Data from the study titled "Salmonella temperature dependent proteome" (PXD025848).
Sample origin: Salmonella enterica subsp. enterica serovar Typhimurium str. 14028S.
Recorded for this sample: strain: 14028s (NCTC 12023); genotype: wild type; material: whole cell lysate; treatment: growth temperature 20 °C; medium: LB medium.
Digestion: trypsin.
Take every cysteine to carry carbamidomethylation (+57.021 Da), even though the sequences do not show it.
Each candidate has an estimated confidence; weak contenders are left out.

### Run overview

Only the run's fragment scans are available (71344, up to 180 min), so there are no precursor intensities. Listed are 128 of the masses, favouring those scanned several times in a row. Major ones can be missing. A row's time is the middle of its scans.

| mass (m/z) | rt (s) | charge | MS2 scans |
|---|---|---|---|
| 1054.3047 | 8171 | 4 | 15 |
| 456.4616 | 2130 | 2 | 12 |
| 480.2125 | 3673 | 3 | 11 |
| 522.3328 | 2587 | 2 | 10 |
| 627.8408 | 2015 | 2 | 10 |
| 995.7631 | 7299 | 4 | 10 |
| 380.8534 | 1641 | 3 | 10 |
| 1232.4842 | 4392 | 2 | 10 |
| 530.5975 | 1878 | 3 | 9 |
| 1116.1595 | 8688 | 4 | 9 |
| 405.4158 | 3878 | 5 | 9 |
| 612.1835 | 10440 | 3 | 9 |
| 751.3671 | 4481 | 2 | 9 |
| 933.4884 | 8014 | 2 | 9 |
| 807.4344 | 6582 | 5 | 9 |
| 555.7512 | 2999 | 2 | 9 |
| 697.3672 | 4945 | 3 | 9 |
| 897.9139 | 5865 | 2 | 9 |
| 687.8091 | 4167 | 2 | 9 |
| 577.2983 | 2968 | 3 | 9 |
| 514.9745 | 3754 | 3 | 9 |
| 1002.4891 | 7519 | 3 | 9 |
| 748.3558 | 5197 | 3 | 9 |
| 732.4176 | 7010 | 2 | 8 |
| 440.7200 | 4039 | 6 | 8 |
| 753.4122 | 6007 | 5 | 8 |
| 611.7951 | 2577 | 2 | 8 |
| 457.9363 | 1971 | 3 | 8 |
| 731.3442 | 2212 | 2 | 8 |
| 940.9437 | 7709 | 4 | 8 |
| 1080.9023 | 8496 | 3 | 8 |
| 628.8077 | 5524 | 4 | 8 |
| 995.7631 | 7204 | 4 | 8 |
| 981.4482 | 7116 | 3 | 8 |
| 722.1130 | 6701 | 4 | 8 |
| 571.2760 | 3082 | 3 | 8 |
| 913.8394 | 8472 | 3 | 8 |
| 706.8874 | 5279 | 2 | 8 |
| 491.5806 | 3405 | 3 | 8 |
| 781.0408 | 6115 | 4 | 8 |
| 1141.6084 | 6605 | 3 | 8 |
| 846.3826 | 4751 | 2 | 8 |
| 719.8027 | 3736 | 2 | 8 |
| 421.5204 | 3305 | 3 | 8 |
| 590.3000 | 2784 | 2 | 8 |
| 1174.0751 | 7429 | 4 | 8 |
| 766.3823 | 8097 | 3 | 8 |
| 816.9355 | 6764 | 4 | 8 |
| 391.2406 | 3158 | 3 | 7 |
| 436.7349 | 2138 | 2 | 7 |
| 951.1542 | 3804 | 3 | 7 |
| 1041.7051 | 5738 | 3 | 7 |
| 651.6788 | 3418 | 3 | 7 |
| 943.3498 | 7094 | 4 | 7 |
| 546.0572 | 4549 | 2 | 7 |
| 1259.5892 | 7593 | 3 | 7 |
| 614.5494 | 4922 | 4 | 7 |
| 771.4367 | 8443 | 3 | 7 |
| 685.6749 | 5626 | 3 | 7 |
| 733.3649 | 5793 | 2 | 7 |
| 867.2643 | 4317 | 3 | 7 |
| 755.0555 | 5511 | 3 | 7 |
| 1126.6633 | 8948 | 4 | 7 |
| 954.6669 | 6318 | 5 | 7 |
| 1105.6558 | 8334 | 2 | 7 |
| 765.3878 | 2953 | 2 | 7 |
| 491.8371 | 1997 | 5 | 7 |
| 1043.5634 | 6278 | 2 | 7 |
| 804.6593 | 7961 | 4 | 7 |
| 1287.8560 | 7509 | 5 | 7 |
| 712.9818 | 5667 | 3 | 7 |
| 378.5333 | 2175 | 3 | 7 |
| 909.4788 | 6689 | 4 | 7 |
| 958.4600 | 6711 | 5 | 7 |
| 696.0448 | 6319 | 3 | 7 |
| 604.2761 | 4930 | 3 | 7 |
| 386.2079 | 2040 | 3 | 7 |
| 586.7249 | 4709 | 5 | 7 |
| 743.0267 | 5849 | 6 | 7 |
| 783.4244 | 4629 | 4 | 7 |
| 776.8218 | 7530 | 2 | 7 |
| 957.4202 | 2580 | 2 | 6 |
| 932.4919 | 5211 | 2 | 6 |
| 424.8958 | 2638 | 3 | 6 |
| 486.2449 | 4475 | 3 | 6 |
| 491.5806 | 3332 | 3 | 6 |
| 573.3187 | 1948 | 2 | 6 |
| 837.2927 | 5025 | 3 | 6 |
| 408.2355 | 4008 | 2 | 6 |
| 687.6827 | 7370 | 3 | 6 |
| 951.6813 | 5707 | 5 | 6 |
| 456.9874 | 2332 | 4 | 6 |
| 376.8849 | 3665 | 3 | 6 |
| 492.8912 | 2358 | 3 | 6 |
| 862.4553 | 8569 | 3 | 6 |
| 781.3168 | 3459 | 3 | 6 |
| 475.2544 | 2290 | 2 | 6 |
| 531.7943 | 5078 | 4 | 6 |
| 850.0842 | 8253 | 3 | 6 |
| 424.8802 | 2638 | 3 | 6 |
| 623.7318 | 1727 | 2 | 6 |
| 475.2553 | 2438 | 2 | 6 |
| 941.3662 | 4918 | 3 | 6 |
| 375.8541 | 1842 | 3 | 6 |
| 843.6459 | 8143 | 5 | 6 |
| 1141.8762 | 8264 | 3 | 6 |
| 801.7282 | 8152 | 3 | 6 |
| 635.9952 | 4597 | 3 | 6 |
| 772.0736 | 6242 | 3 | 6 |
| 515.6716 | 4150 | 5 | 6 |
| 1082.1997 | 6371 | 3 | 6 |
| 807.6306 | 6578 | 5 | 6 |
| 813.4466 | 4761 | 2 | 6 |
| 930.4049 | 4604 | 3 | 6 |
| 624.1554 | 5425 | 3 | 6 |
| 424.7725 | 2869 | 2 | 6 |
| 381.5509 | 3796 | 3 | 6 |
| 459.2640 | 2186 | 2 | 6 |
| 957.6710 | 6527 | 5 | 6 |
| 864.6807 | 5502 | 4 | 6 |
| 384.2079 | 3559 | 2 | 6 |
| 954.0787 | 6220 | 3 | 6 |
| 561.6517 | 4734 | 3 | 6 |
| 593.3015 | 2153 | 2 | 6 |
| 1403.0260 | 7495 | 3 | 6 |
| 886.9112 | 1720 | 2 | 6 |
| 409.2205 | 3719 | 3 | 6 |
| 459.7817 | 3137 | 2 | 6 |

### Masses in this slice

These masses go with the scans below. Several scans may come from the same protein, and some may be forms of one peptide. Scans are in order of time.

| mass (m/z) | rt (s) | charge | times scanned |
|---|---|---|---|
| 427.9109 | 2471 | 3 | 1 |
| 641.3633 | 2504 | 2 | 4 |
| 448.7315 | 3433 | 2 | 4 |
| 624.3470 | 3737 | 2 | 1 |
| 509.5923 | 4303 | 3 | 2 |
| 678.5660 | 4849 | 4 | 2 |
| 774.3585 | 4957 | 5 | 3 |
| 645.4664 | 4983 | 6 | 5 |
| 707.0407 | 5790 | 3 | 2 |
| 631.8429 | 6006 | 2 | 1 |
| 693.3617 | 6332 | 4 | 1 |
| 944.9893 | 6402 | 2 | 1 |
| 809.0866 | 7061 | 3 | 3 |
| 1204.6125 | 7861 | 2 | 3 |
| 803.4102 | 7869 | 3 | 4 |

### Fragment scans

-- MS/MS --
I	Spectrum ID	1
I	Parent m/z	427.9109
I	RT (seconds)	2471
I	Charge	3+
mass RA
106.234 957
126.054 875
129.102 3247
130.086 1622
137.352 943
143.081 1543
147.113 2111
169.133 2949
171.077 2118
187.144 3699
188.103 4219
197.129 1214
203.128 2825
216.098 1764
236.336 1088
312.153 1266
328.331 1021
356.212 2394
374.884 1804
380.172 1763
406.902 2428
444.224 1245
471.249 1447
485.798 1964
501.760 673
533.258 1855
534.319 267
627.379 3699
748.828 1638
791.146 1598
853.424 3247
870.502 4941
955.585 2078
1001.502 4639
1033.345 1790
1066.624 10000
Ranking:
#1 NTPVDKGGIGPVK	high, 90%
Fragment ions: y11 (1066.62), y9 (870.50), a2 (188.10), y7 (627.38), y1-18 (129.10), y11(3+) (356.21), y1 (147.11), b2 (216.10), y1-17 (130.09), internal PVD (312.15)

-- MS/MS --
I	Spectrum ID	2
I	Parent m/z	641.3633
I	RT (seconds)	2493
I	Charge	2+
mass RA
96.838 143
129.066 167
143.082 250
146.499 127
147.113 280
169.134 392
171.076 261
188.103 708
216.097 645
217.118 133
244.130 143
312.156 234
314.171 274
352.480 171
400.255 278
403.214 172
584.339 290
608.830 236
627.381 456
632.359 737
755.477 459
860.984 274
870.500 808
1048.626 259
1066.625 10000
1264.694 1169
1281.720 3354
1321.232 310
Same neutral mass as scan 1, at another charge and at about the same time. The peaks in common include scan 1's b2, y1, y7, y9 and y11.
Ranking:
#1 NTPVDKGGIGPVK	very high, 99%
Fragment ions: y11 (1066.63), parent (1281.72), y9 (870.50), parent-18(2+) (632.36), a2 (188.10), b2 (216.10), y8 (755.48), y7 (627.38), y12(2+) (584.34), y1 (147.11), y4 (400.26), internal PVD (312.16), internal DK (244.13)

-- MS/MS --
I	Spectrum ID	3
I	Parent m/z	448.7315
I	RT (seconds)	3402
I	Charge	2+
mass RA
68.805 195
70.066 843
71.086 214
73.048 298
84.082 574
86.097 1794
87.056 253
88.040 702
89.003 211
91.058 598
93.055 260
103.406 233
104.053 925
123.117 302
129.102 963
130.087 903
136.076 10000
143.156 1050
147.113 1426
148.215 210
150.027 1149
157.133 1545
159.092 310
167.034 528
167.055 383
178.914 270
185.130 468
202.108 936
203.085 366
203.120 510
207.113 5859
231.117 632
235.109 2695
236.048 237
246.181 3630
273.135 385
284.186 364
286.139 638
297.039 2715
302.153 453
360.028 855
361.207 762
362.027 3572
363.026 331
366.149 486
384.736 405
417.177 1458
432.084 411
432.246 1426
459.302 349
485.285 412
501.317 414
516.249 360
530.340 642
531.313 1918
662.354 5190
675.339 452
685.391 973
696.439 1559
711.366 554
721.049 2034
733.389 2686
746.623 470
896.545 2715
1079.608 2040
Ranking:
#1 YAMVADVK	very high, 99%
Fragment ions: Imm-Y (136.08), a2 (207.11), y6 (662.35), y2 (246.18), b2 (235.11), y7 (733.39), y5 (531.31), internal MVAD (417.18), y1 (147.11), y4 (432.25), y1-18 (129.10), Imm-M (104.05), y1-17 (130.09), y3 (361.21), Imm-D (88.04), internal VAD (286.14), internal MV (231.12), Imm-K-17 (84.08), internal MV-28 (203.12), b3 (366.15), internal AMV (302.15), internal AM (203.09)

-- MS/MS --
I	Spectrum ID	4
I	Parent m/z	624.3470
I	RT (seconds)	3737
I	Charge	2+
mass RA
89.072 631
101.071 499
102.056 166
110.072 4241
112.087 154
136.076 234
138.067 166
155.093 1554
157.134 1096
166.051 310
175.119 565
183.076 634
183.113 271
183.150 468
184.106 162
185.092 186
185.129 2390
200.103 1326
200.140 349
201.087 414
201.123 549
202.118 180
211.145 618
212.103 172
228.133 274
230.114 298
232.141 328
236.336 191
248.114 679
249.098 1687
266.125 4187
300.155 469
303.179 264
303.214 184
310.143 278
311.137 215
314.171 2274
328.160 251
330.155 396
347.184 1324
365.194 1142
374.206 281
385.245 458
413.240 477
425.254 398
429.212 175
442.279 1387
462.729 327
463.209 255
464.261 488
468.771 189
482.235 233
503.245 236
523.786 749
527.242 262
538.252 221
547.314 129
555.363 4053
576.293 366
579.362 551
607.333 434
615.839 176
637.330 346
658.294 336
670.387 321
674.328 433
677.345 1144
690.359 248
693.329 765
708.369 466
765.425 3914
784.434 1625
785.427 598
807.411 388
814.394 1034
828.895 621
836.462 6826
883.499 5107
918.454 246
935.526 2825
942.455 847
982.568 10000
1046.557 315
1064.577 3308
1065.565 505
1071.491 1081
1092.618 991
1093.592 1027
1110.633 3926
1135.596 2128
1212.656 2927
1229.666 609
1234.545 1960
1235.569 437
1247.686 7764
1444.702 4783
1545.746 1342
Ranking:
#1 HQVVNDLPLGR	very high, 99%
Fragment ions: y9 (982.57), parent (1247.69), y8 (883.50), Imm-H (110.07), b2 (266.13), y5 (555.36), y10 (1110.63), b2-17 (249.10), y7 (784.43), y4 (442.28), b3-18 (347.18), b3 (365.19), y10-17 (1093.59), y10-18 (1092.62), b6 (693.33), b2-18 (248.11), y1 (175.12), Imm-Q (101.07), b4 (464.26), y4-17 (425.25), y2 (232.14), y6 (670.39), parent-17(2+) (615.84), Imm-R-17 (112.09)
Likely interfering peptide: AQQTPLYEQHTLCGAR [z=3] - b2 (200.10), y3 (303.18), b3 (328.16), b4 (429.21), y4 (463.21), y5 (576.29), y6 (677.35), y7 (814.39), y8 (942.46), y12 (1444.70), y13 (1545.75)

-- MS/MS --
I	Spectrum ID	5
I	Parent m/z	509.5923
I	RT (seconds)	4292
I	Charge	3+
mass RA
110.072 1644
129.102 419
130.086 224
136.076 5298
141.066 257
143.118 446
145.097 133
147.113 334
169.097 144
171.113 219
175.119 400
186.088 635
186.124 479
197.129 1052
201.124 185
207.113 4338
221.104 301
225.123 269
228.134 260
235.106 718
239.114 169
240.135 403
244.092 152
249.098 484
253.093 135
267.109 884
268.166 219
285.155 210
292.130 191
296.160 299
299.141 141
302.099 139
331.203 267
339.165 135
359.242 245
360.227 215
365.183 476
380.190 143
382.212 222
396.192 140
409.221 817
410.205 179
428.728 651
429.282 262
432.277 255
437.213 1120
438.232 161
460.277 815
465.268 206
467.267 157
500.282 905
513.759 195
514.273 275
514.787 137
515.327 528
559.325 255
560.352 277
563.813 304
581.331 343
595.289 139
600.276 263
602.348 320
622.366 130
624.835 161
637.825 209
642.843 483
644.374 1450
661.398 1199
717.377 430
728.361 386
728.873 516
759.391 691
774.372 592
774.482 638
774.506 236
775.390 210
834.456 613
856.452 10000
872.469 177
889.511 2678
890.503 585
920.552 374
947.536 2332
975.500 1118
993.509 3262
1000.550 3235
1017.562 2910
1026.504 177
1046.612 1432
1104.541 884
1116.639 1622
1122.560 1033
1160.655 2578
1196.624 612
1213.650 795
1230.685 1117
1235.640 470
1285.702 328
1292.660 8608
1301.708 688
Ranking:
#1 AYGIEHPDEGVALR	very high, 99%
Fragment ions: y8 (856.45), y12 (1292.66), Imm-Y (136.08), a2 (207.11), y9 (993.51), Imm-H (110.07), y6 (644.37), internal GIEH (437.21), y9-18 (975.50), y10 (1122.56), internal EH (267.11), y10-18 (1104.54), b2 (235.11), y7 (759.39), y8(2+) (428.73), y5 (515.33), internal EH-18 (249.10), y11 (1235.64), internal GI-28 (143.12), y1 (175.12), y13(2+) (728.36), internal GVA (228.13), y3 (359.24), internal GI (171.11), y12-18(2+) (637.83), b3 (292.13), internal EH-28 (239.11), internal IEH (380.19), internal DEG (302.10)
Likely interfering peptide: RVKHPSEIVNVGDEINVK [z=4] - y1 (147.11), y3 (360.23), y5 (602.35), y6 (717.38), b7 (834.46), b8 (947.54), b9 (1046.61), b10 (1160.66)

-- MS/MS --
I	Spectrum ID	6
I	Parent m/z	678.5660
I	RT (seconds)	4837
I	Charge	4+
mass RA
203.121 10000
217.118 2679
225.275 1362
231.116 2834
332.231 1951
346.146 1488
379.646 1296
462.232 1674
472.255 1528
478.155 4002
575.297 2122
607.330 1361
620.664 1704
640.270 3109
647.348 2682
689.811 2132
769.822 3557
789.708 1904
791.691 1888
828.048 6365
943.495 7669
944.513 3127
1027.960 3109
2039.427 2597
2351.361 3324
Ranking:
#1 MVDALQFHEEHGDVCPAQWEKGK	low, 60%
Fragment ions: a2 (203.12), y8 (943.50), b2 (231.12), y5 (647.35), y3 (332.23), y8(2+) (472.26), b3 (346.15)

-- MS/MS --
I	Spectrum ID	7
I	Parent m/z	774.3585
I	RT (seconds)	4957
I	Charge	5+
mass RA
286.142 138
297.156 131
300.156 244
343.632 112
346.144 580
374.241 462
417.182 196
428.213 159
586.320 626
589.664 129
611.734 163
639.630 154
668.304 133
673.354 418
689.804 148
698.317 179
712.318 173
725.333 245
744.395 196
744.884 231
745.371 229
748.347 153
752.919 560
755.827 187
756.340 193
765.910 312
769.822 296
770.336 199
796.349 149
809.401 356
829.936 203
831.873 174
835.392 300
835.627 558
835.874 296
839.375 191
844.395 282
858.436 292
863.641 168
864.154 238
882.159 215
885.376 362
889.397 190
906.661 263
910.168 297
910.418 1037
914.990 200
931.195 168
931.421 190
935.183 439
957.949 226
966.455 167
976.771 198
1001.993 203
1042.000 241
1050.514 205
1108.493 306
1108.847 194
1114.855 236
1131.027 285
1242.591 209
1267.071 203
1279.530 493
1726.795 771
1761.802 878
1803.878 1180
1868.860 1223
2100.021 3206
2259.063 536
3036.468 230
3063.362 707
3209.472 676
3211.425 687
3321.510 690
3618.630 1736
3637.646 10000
Ranking:
#1 MVDALQFHEEHGDVCPAQWEKGKEGMNASPDGVAK	very high, 99%
Fragment ions: y33 (3637.65), y20 (2100.02), y34(2+) (1868.86), y17 (1803.88), y32(2+) (1761.80), y28 (3063.36), y30-17 (3321.51), y6 (586.32), b3 (346.14), y4 (374.24), y7 (673.35), y16(2+) (809.40), y9 (858.44), y24(3+) (844.40), internal DAL (300.16), y20-17(2+) (1042.00), y15(2+) (744.88), y18-17(2+) (957.95), y20(2+) (1050.51), y19(2+) (1001.99), y8 (744.40), b4 (417.18), internal DALQ (428.21), b14-17(2+) (796.35), internal VDA (286.14), internal PAQ (297.16)

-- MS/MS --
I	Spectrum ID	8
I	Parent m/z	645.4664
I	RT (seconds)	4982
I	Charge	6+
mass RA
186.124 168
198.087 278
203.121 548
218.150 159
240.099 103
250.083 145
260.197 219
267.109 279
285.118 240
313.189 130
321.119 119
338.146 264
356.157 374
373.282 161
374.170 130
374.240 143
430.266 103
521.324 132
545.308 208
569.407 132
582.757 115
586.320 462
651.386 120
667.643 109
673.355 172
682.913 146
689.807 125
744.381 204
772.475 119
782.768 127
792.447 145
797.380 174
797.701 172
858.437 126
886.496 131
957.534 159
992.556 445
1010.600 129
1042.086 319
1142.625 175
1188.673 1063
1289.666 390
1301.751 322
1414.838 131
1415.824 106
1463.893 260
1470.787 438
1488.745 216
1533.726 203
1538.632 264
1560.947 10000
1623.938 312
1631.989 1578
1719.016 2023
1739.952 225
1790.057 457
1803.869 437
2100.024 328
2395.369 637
The same neutral mass as scan 7, at another charge and at about the same time. Recurring here: scan 7's y4, y6, y7, y8, y9, y17 and y20.
Ranking:
#1 MVDALQFHEEHGDVCPAQWEKGKEGMNASPDGVAK	high, 90%
Fragment ions: a2 (203.12), y6 (586.32), y17 (1803.87), y20 (2100.02), y15 (1488.75), y8 (744.38), y7 (673.36), y2 (218.15), y4 (374.24), y9 (858.44)
Likely interfering peptide: GSASAPVVRVPTNEPVIIK [z=3] - y2 (260.20), y3 (373.28), b5 (374.17), y13 (1463.89), y14 (1560.95), y15 (1631.99), y16 (1719.02), y17 (1790.06)

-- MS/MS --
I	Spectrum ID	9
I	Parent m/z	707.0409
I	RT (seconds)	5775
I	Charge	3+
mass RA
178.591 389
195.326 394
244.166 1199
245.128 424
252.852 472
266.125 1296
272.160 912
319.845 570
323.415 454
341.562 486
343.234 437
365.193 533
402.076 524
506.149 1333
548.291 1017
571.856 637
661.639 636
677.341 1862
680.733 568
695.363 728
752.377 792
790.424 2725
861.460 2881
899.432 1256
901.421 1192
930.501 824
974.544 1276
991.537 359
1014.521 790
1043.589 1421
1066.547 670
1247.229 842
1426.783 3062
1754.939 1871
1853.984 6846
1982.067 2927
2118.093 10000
Against scan 4, the neutral mass is about 871.42 Da heavier. Shared peaks include scan 4's b2 and b3. Moved by the same mass: that scan's y5 to 1426.78 (y12 here), y8 to 1754.94 (y15 here), y9 to 1853.98 (y16 here), y10 to 1982.07 (y17 here).
Ranking:
#1 HQVVNDLPLGRNIDEMLR	high, 90%
Fragment ions: y16 (1853.98), y12 (1426.78), y17 (1982.07), y15 (1754.94), b2 (266.13), y4 (548.29), b3 (365.19), y17(2+) (991.54)

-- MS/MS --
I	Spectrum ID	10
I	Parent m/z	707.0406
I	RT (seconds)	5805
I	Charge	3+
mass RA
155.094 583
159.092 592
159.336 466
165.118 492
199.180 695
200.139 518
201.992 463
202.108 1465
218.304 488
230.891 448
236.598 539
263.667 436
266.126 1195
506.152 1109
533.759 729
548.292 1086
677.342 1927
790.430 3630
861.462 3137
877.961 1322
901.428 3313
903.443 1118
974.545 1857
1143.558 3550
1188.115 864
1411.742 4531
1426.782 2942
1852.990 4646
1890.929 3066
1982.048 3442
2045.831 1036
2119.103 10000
Same precursor as scan 9 and at about the same time. Shared peaks include that scan's b2, y4, y12 and y17.
Ranking:
#1 HQVVNDLPLGRNIDEMLR	high, 90%
Fragment ions: parent (2119.10), y17 (1982.05), y12 (1426.78), y15(2+) (877.96), b2 (266.13), y4 (548.29)

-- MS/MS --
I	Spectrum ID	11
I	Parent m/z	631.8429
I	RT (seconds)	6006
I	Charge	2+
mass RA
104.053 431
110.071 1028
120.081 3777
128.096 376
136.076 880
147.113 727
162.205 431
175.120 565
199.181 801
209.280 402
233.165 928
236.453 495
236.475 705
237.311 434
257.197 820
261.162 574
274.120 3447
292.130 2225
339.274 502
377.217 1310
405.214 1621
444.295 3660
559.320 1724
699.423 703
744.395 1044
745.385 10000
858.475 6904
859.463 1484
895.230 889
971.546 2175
Ranking:
#1 GSFLIDAN(deam)GIVR	very high, 99%
Fragment ions: y7 (745.39), y8 (858.48), Imm-F (120.08), y4 (444.30), b3-18 (274.12), b3 (292.13), y9 (971.55), y5 (559.32), b4 (405.21), a4 (377.22), internal FL-28 (233.17), internal FL (261.16), y1 (175.12)

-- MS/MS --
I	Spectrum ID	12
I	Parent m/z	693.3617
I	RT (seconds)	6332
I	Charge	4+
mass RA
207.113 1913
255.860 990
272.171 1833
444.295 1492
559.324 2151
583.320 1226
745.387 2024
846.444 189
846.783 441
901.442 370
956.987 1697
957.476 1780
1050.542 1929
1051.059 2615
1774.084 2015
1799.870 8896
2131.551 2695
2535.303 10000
Relative to scan 11, the neutral mass is about 1507.75 Da heavier. Shared peaks include that scan's y4, y5 and y7. Moved by the same mass: that scan's b3 to 1799.87 (b17 here).
Ranking:
#1 AYGIEHPDEGVALRGSFLIDAN(deam)GIVR	low, 60%
Fragment ions: b17 (1799.87), y5 (559.32), y7 (745.39), y20(2+) (1050.54), a2 (207.11), b18(2+) (956.99), y4 (444.30)

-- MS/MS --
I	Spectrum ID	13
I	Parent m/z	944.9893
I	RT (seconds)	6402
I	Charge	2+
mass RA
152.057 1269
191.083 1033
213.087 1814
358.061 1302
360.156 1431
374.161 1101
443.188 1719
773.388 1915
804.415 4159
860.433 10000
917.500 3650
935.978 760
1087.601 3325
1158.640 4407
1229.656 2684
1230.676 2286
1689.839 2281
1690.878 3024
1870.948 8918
Ranking:
#1 QAPDFTAAAVLGSGEIVDK	high, 90%
Fragment ions: y12 (1158.64), y8 (804.42), y9 (917.50), y11 (1087.60), y13 (1229.66), y17 (1689.84), internal PDF (360.16), parent-18(2+) (935.98)

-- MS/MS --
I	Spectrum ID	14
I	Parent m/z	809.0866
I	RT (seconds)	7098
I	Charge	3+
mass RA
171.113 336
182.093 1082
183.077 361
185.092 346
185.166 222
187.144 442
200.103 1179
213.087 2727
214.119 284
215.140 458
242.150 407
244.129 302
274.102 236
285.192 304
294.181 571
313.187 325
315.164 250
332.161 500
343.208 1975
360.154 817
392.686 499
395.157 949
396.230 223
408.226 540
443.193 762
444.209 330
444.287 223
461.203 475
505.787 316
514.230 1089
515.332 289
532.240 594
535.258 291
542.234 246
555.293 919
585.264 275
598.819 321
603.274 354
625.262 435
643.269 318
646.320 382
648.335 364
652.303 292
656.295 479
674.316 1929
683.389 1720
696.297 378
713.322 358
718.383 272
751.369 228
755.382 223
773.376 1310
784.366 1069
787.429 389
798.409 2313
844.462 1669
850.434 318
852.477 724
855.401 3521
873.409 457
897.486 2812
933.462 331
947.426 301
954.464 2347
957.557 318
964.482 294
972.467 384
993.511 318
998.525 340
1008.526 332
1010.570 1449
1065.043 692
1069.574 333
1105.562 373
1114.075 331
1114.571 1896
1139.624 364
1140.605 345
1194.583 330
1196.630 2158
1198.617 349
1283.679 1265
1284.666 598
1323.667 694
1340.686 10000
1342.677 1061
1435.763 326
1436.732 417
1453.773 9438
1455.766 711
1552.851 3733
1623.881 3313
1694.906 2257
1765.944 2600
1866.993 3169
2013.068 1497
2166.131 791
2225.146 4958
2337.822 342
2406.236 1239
Against scan 13, the neutral mass is about 536.27 Da heavier. Shifted by that mass: that scan's y8 to 1340.69 (y12 here), y9 to 1453.77 (y13 here), y11 to 1623.88 (y15 here), y12 to 1694.91 (y16 here), y13 to 1765.94 (y17 here).
Ranking:
#1 QAPDFTAAAVLGSGEIVDKFNFK	very high, 99%
Fragment ions: y12 (1340.69), y13 (1453.77), y14 (1552.85), b9-18 (855.40), y15 (1623.88), y18 (1866.99), y7 (897.49), internal PD (213.09), y17 (1765.94), b10-18 (954.46), y6 (798.41), y16 (1694.91), y10 (1196.63), y5 (683.39), y8 (1010.57), y11 (1283.68), b2 (200.10), b2-18 (182.09), b8-18 (784.37), b4-17 (395.16), y4 (555.29), internal PDF (360.15), y12-17 (1323.67), y20(2+) (1065.04), internal PDFTA (532.24), y2 (294.18), y3 (408.23), internal PDFT (461.20), b9 (873.41), y13-17 (1436.73), internal AAV (242.15), b10 (972.47), y9 (1139.62), b2-17 (183.08), b7-18 (713.32), internal PDFTAA (603.27), internal PD-28 (185.09), y19-18(2+) (998.53), internal AV (171.11), y13-18 (1435.76), internal AAAV (313.19), y10(2+) (598.82), b6-17 (643.27), y8(2+) (505.79), internal DK (244.13), internal AAA (214.12), y13-18(2+) (718.38), internal TAAA (315.16), b5-17 (542.23), internal SGE (274.10)

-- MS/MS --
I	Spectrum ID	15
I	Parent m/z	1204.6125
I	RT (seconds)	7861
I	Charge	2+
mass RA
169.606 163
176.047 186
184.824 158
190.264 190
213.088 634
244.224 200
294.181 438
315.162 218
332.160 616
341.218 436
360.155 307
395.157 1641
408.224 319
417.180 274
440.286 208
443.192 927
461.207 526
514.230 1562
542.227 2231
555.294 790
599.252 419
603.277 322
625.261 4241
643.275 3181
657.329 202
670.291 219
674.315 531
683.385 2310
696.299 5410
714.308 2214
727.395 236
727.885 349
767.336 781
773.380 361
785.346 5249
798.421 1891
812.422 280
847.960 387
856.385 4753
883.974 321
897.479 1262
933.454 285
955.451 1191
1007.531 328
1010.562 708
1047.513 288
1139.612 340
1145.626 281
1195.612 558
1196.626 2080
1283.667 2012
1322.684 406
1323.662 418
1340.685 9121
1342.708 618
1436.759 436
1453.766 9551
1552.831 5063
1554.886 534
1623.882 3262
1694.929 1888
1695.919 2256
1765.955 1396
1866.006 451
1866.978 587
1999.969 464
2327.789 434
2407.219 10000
Against scan 14, the neutral mass is about 17.03 Da lighter. The peaks in common include that scan's y11, y12, y13, y14, y15, y16, y17 and y18. Shifted by that mass: scan 14's b9 to 856.39, b10 to 955.45.
Ranking:
#1 (pyro)-QAPDFTAAAVLGSGEIVDKFNFK	very high, 99%
Fragment ions: y13 (1453.77), y12 (1340.69), b7-18 (696.30), b8 (785.35), y14 (1552.83), b9 (856.39), b6-18 (625.26), y15 (1623.88), b6 (643.28), y5 (683.39), y16 13C (1695.92), b5 (542.23), b7 (714.31), y10 (1196.63), y11 (1283.67), y6 (798.42), y16 (1694.93), b4 (395.16), a5 (514.23), y17 (1765.96), y7 (897.48), b10 (955.45), y4 (555.29), b8-18 (767.34), y8 (1010.56), internal PD (213.09), y18 (1866.98), parent-18(2+) (1195.61), y2 (294.18), internal AVLG (341.22), y13-17 (1436.76), y12-17 (1323.66), y12-18 (1322.68), y16(2+) (847.96), y9 (1139.61), y19(2+) (1007.53), internal PDFTAA (603.28), y3 (408.22), internal PDF (360.16), y13(2+) (727.40)

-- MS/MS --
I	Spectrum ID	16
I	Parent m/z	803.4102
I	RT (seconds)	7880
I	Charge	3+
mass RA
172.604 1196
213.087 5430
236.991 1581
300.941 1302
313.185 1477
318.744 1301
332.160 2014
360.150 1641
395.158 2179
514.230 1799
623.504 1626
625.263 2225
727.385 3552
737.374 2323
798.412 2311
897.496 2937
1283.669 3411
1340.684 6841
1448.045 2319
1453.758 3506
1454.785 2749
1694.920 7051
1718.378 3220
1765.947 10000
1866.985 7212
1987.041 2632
The same neutral mass as scan 15, in a different charge state and at about the same time. The peaks in common include scan 15's y7, y11, y12, y13, y13(2+), y16, y17 and y18.
Ranking:
#1 (pyro)-QAPDFTAAAVLGSGEIVDKFNFK	high, 90%
Fragment ions: y17 (1765.95), y18 (1866.99), y16 (1694.92), y12 (1340.68), internal PD (213.09), y13(2+) (727.39), y13 (1453.76), y11 (1283.67), y7 (897.50), y6 (798.41), b6-18 (625.26), b4 (395.16), internal AAAV (313.19)

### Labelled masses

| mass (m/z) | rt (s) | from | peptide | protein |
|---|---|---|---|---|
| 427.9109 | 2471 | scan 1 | NTPVDKGGIGPVK | Alkyl hydroperoxide reductase protein C22 (A0A0F6AXM4) |
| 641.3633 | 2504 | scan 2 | NTPVDKGGIGPVK | Alkyl hydroperoxide reductase protein C22 (A0A0F6AXM4) |
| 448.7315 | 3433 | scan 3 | YAMVADVK | Alkyl hydroperoxide reductase protein C22 (A0A0F6AXM4) |
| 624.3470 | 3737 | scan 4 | HQVVNDLPLGR | Alkyl hydroperoxide reductase protein C22 (A0A0F6AXM4) |
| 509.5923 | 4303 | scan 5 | AYGIEHPDEGVALR | Alkyl hydroperoxide reductase protein C22 (A0A0F6AXM4) |
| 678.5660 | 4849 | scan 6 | MVDALQFHEEHGDVCPAQWEKGK (uncertain) | Alkyl hydroperoxide reductase protein C22 (A0A0F6AXM4), if the peptide is right |
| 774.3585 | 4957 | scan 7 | MVDALQFHEEHGDVCPAQWEKGKEGMNASPDGVAK | Alkyl hydroperoxide reductase protein C22 (A0A0F6AXM4) |
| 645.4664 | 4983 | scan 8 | MVDALQFHEEHGDVCPAQWEKGKEGMNASPDGVAK | Alkyl hydroperoxide reductase protein C22 (A0A0F6AXM4) |
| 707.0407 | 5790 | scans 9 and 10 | HQVVNDLPLGRNIDEMLR | Alkyl hydroperoxide reductase protein C22 (A0A0F6AXM4) |
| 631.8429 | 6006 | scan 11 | GSFLIDAN(deam)GIVR | Alkyl hydroperoxide reductase protein C22 (A0A0F6AXM4) |
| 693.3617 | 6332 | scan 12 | AYGIEHPDEGVALRGSFLIDAN(deam)GIVR (uncertain) | Alkyl hydroperoxide reductase protein C22 (A0A0F6AXM4), if the peptide is right |
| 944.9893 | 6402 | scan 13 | QAPDFTAAAVLGSGEIVDK | Alkyl hydroperoxide reductase protein C22 (A0A0F6AXM4) |
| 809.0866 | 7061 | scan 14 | QAPDFTAAAVLGSGEIVDKFNFK | Alkyl hydroperoxide reductase protein C22 (A0A0F6AXM4) |
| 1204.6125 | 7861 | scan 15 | (pyro)-QAPDFTAAAVLGSGEIVDKFNFK | Alkyl hydroperoxide reductase protein C22 (A0A0F6AXM4) |
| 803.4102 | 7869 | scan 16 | (pyro)-QAPDFTAAAVLGSGEIVDKFNFK | Alkyl hydroperoxide reductase protein C22 (A0A0F6AXM4) |

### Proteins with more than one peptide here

- Scans 1, 2, 3, 4, 5, 7, 8, 9, 10, 11, 13, 14, 15 and 16: 9 peptides of Alkyl hydroperoxide reductase protein C22 (STM14_0476, A0A0F6AXM4). These scans cover residues 7-29, 87-107 and 113-191 of its 200 residues. Scans 6 and 12 may belong here too.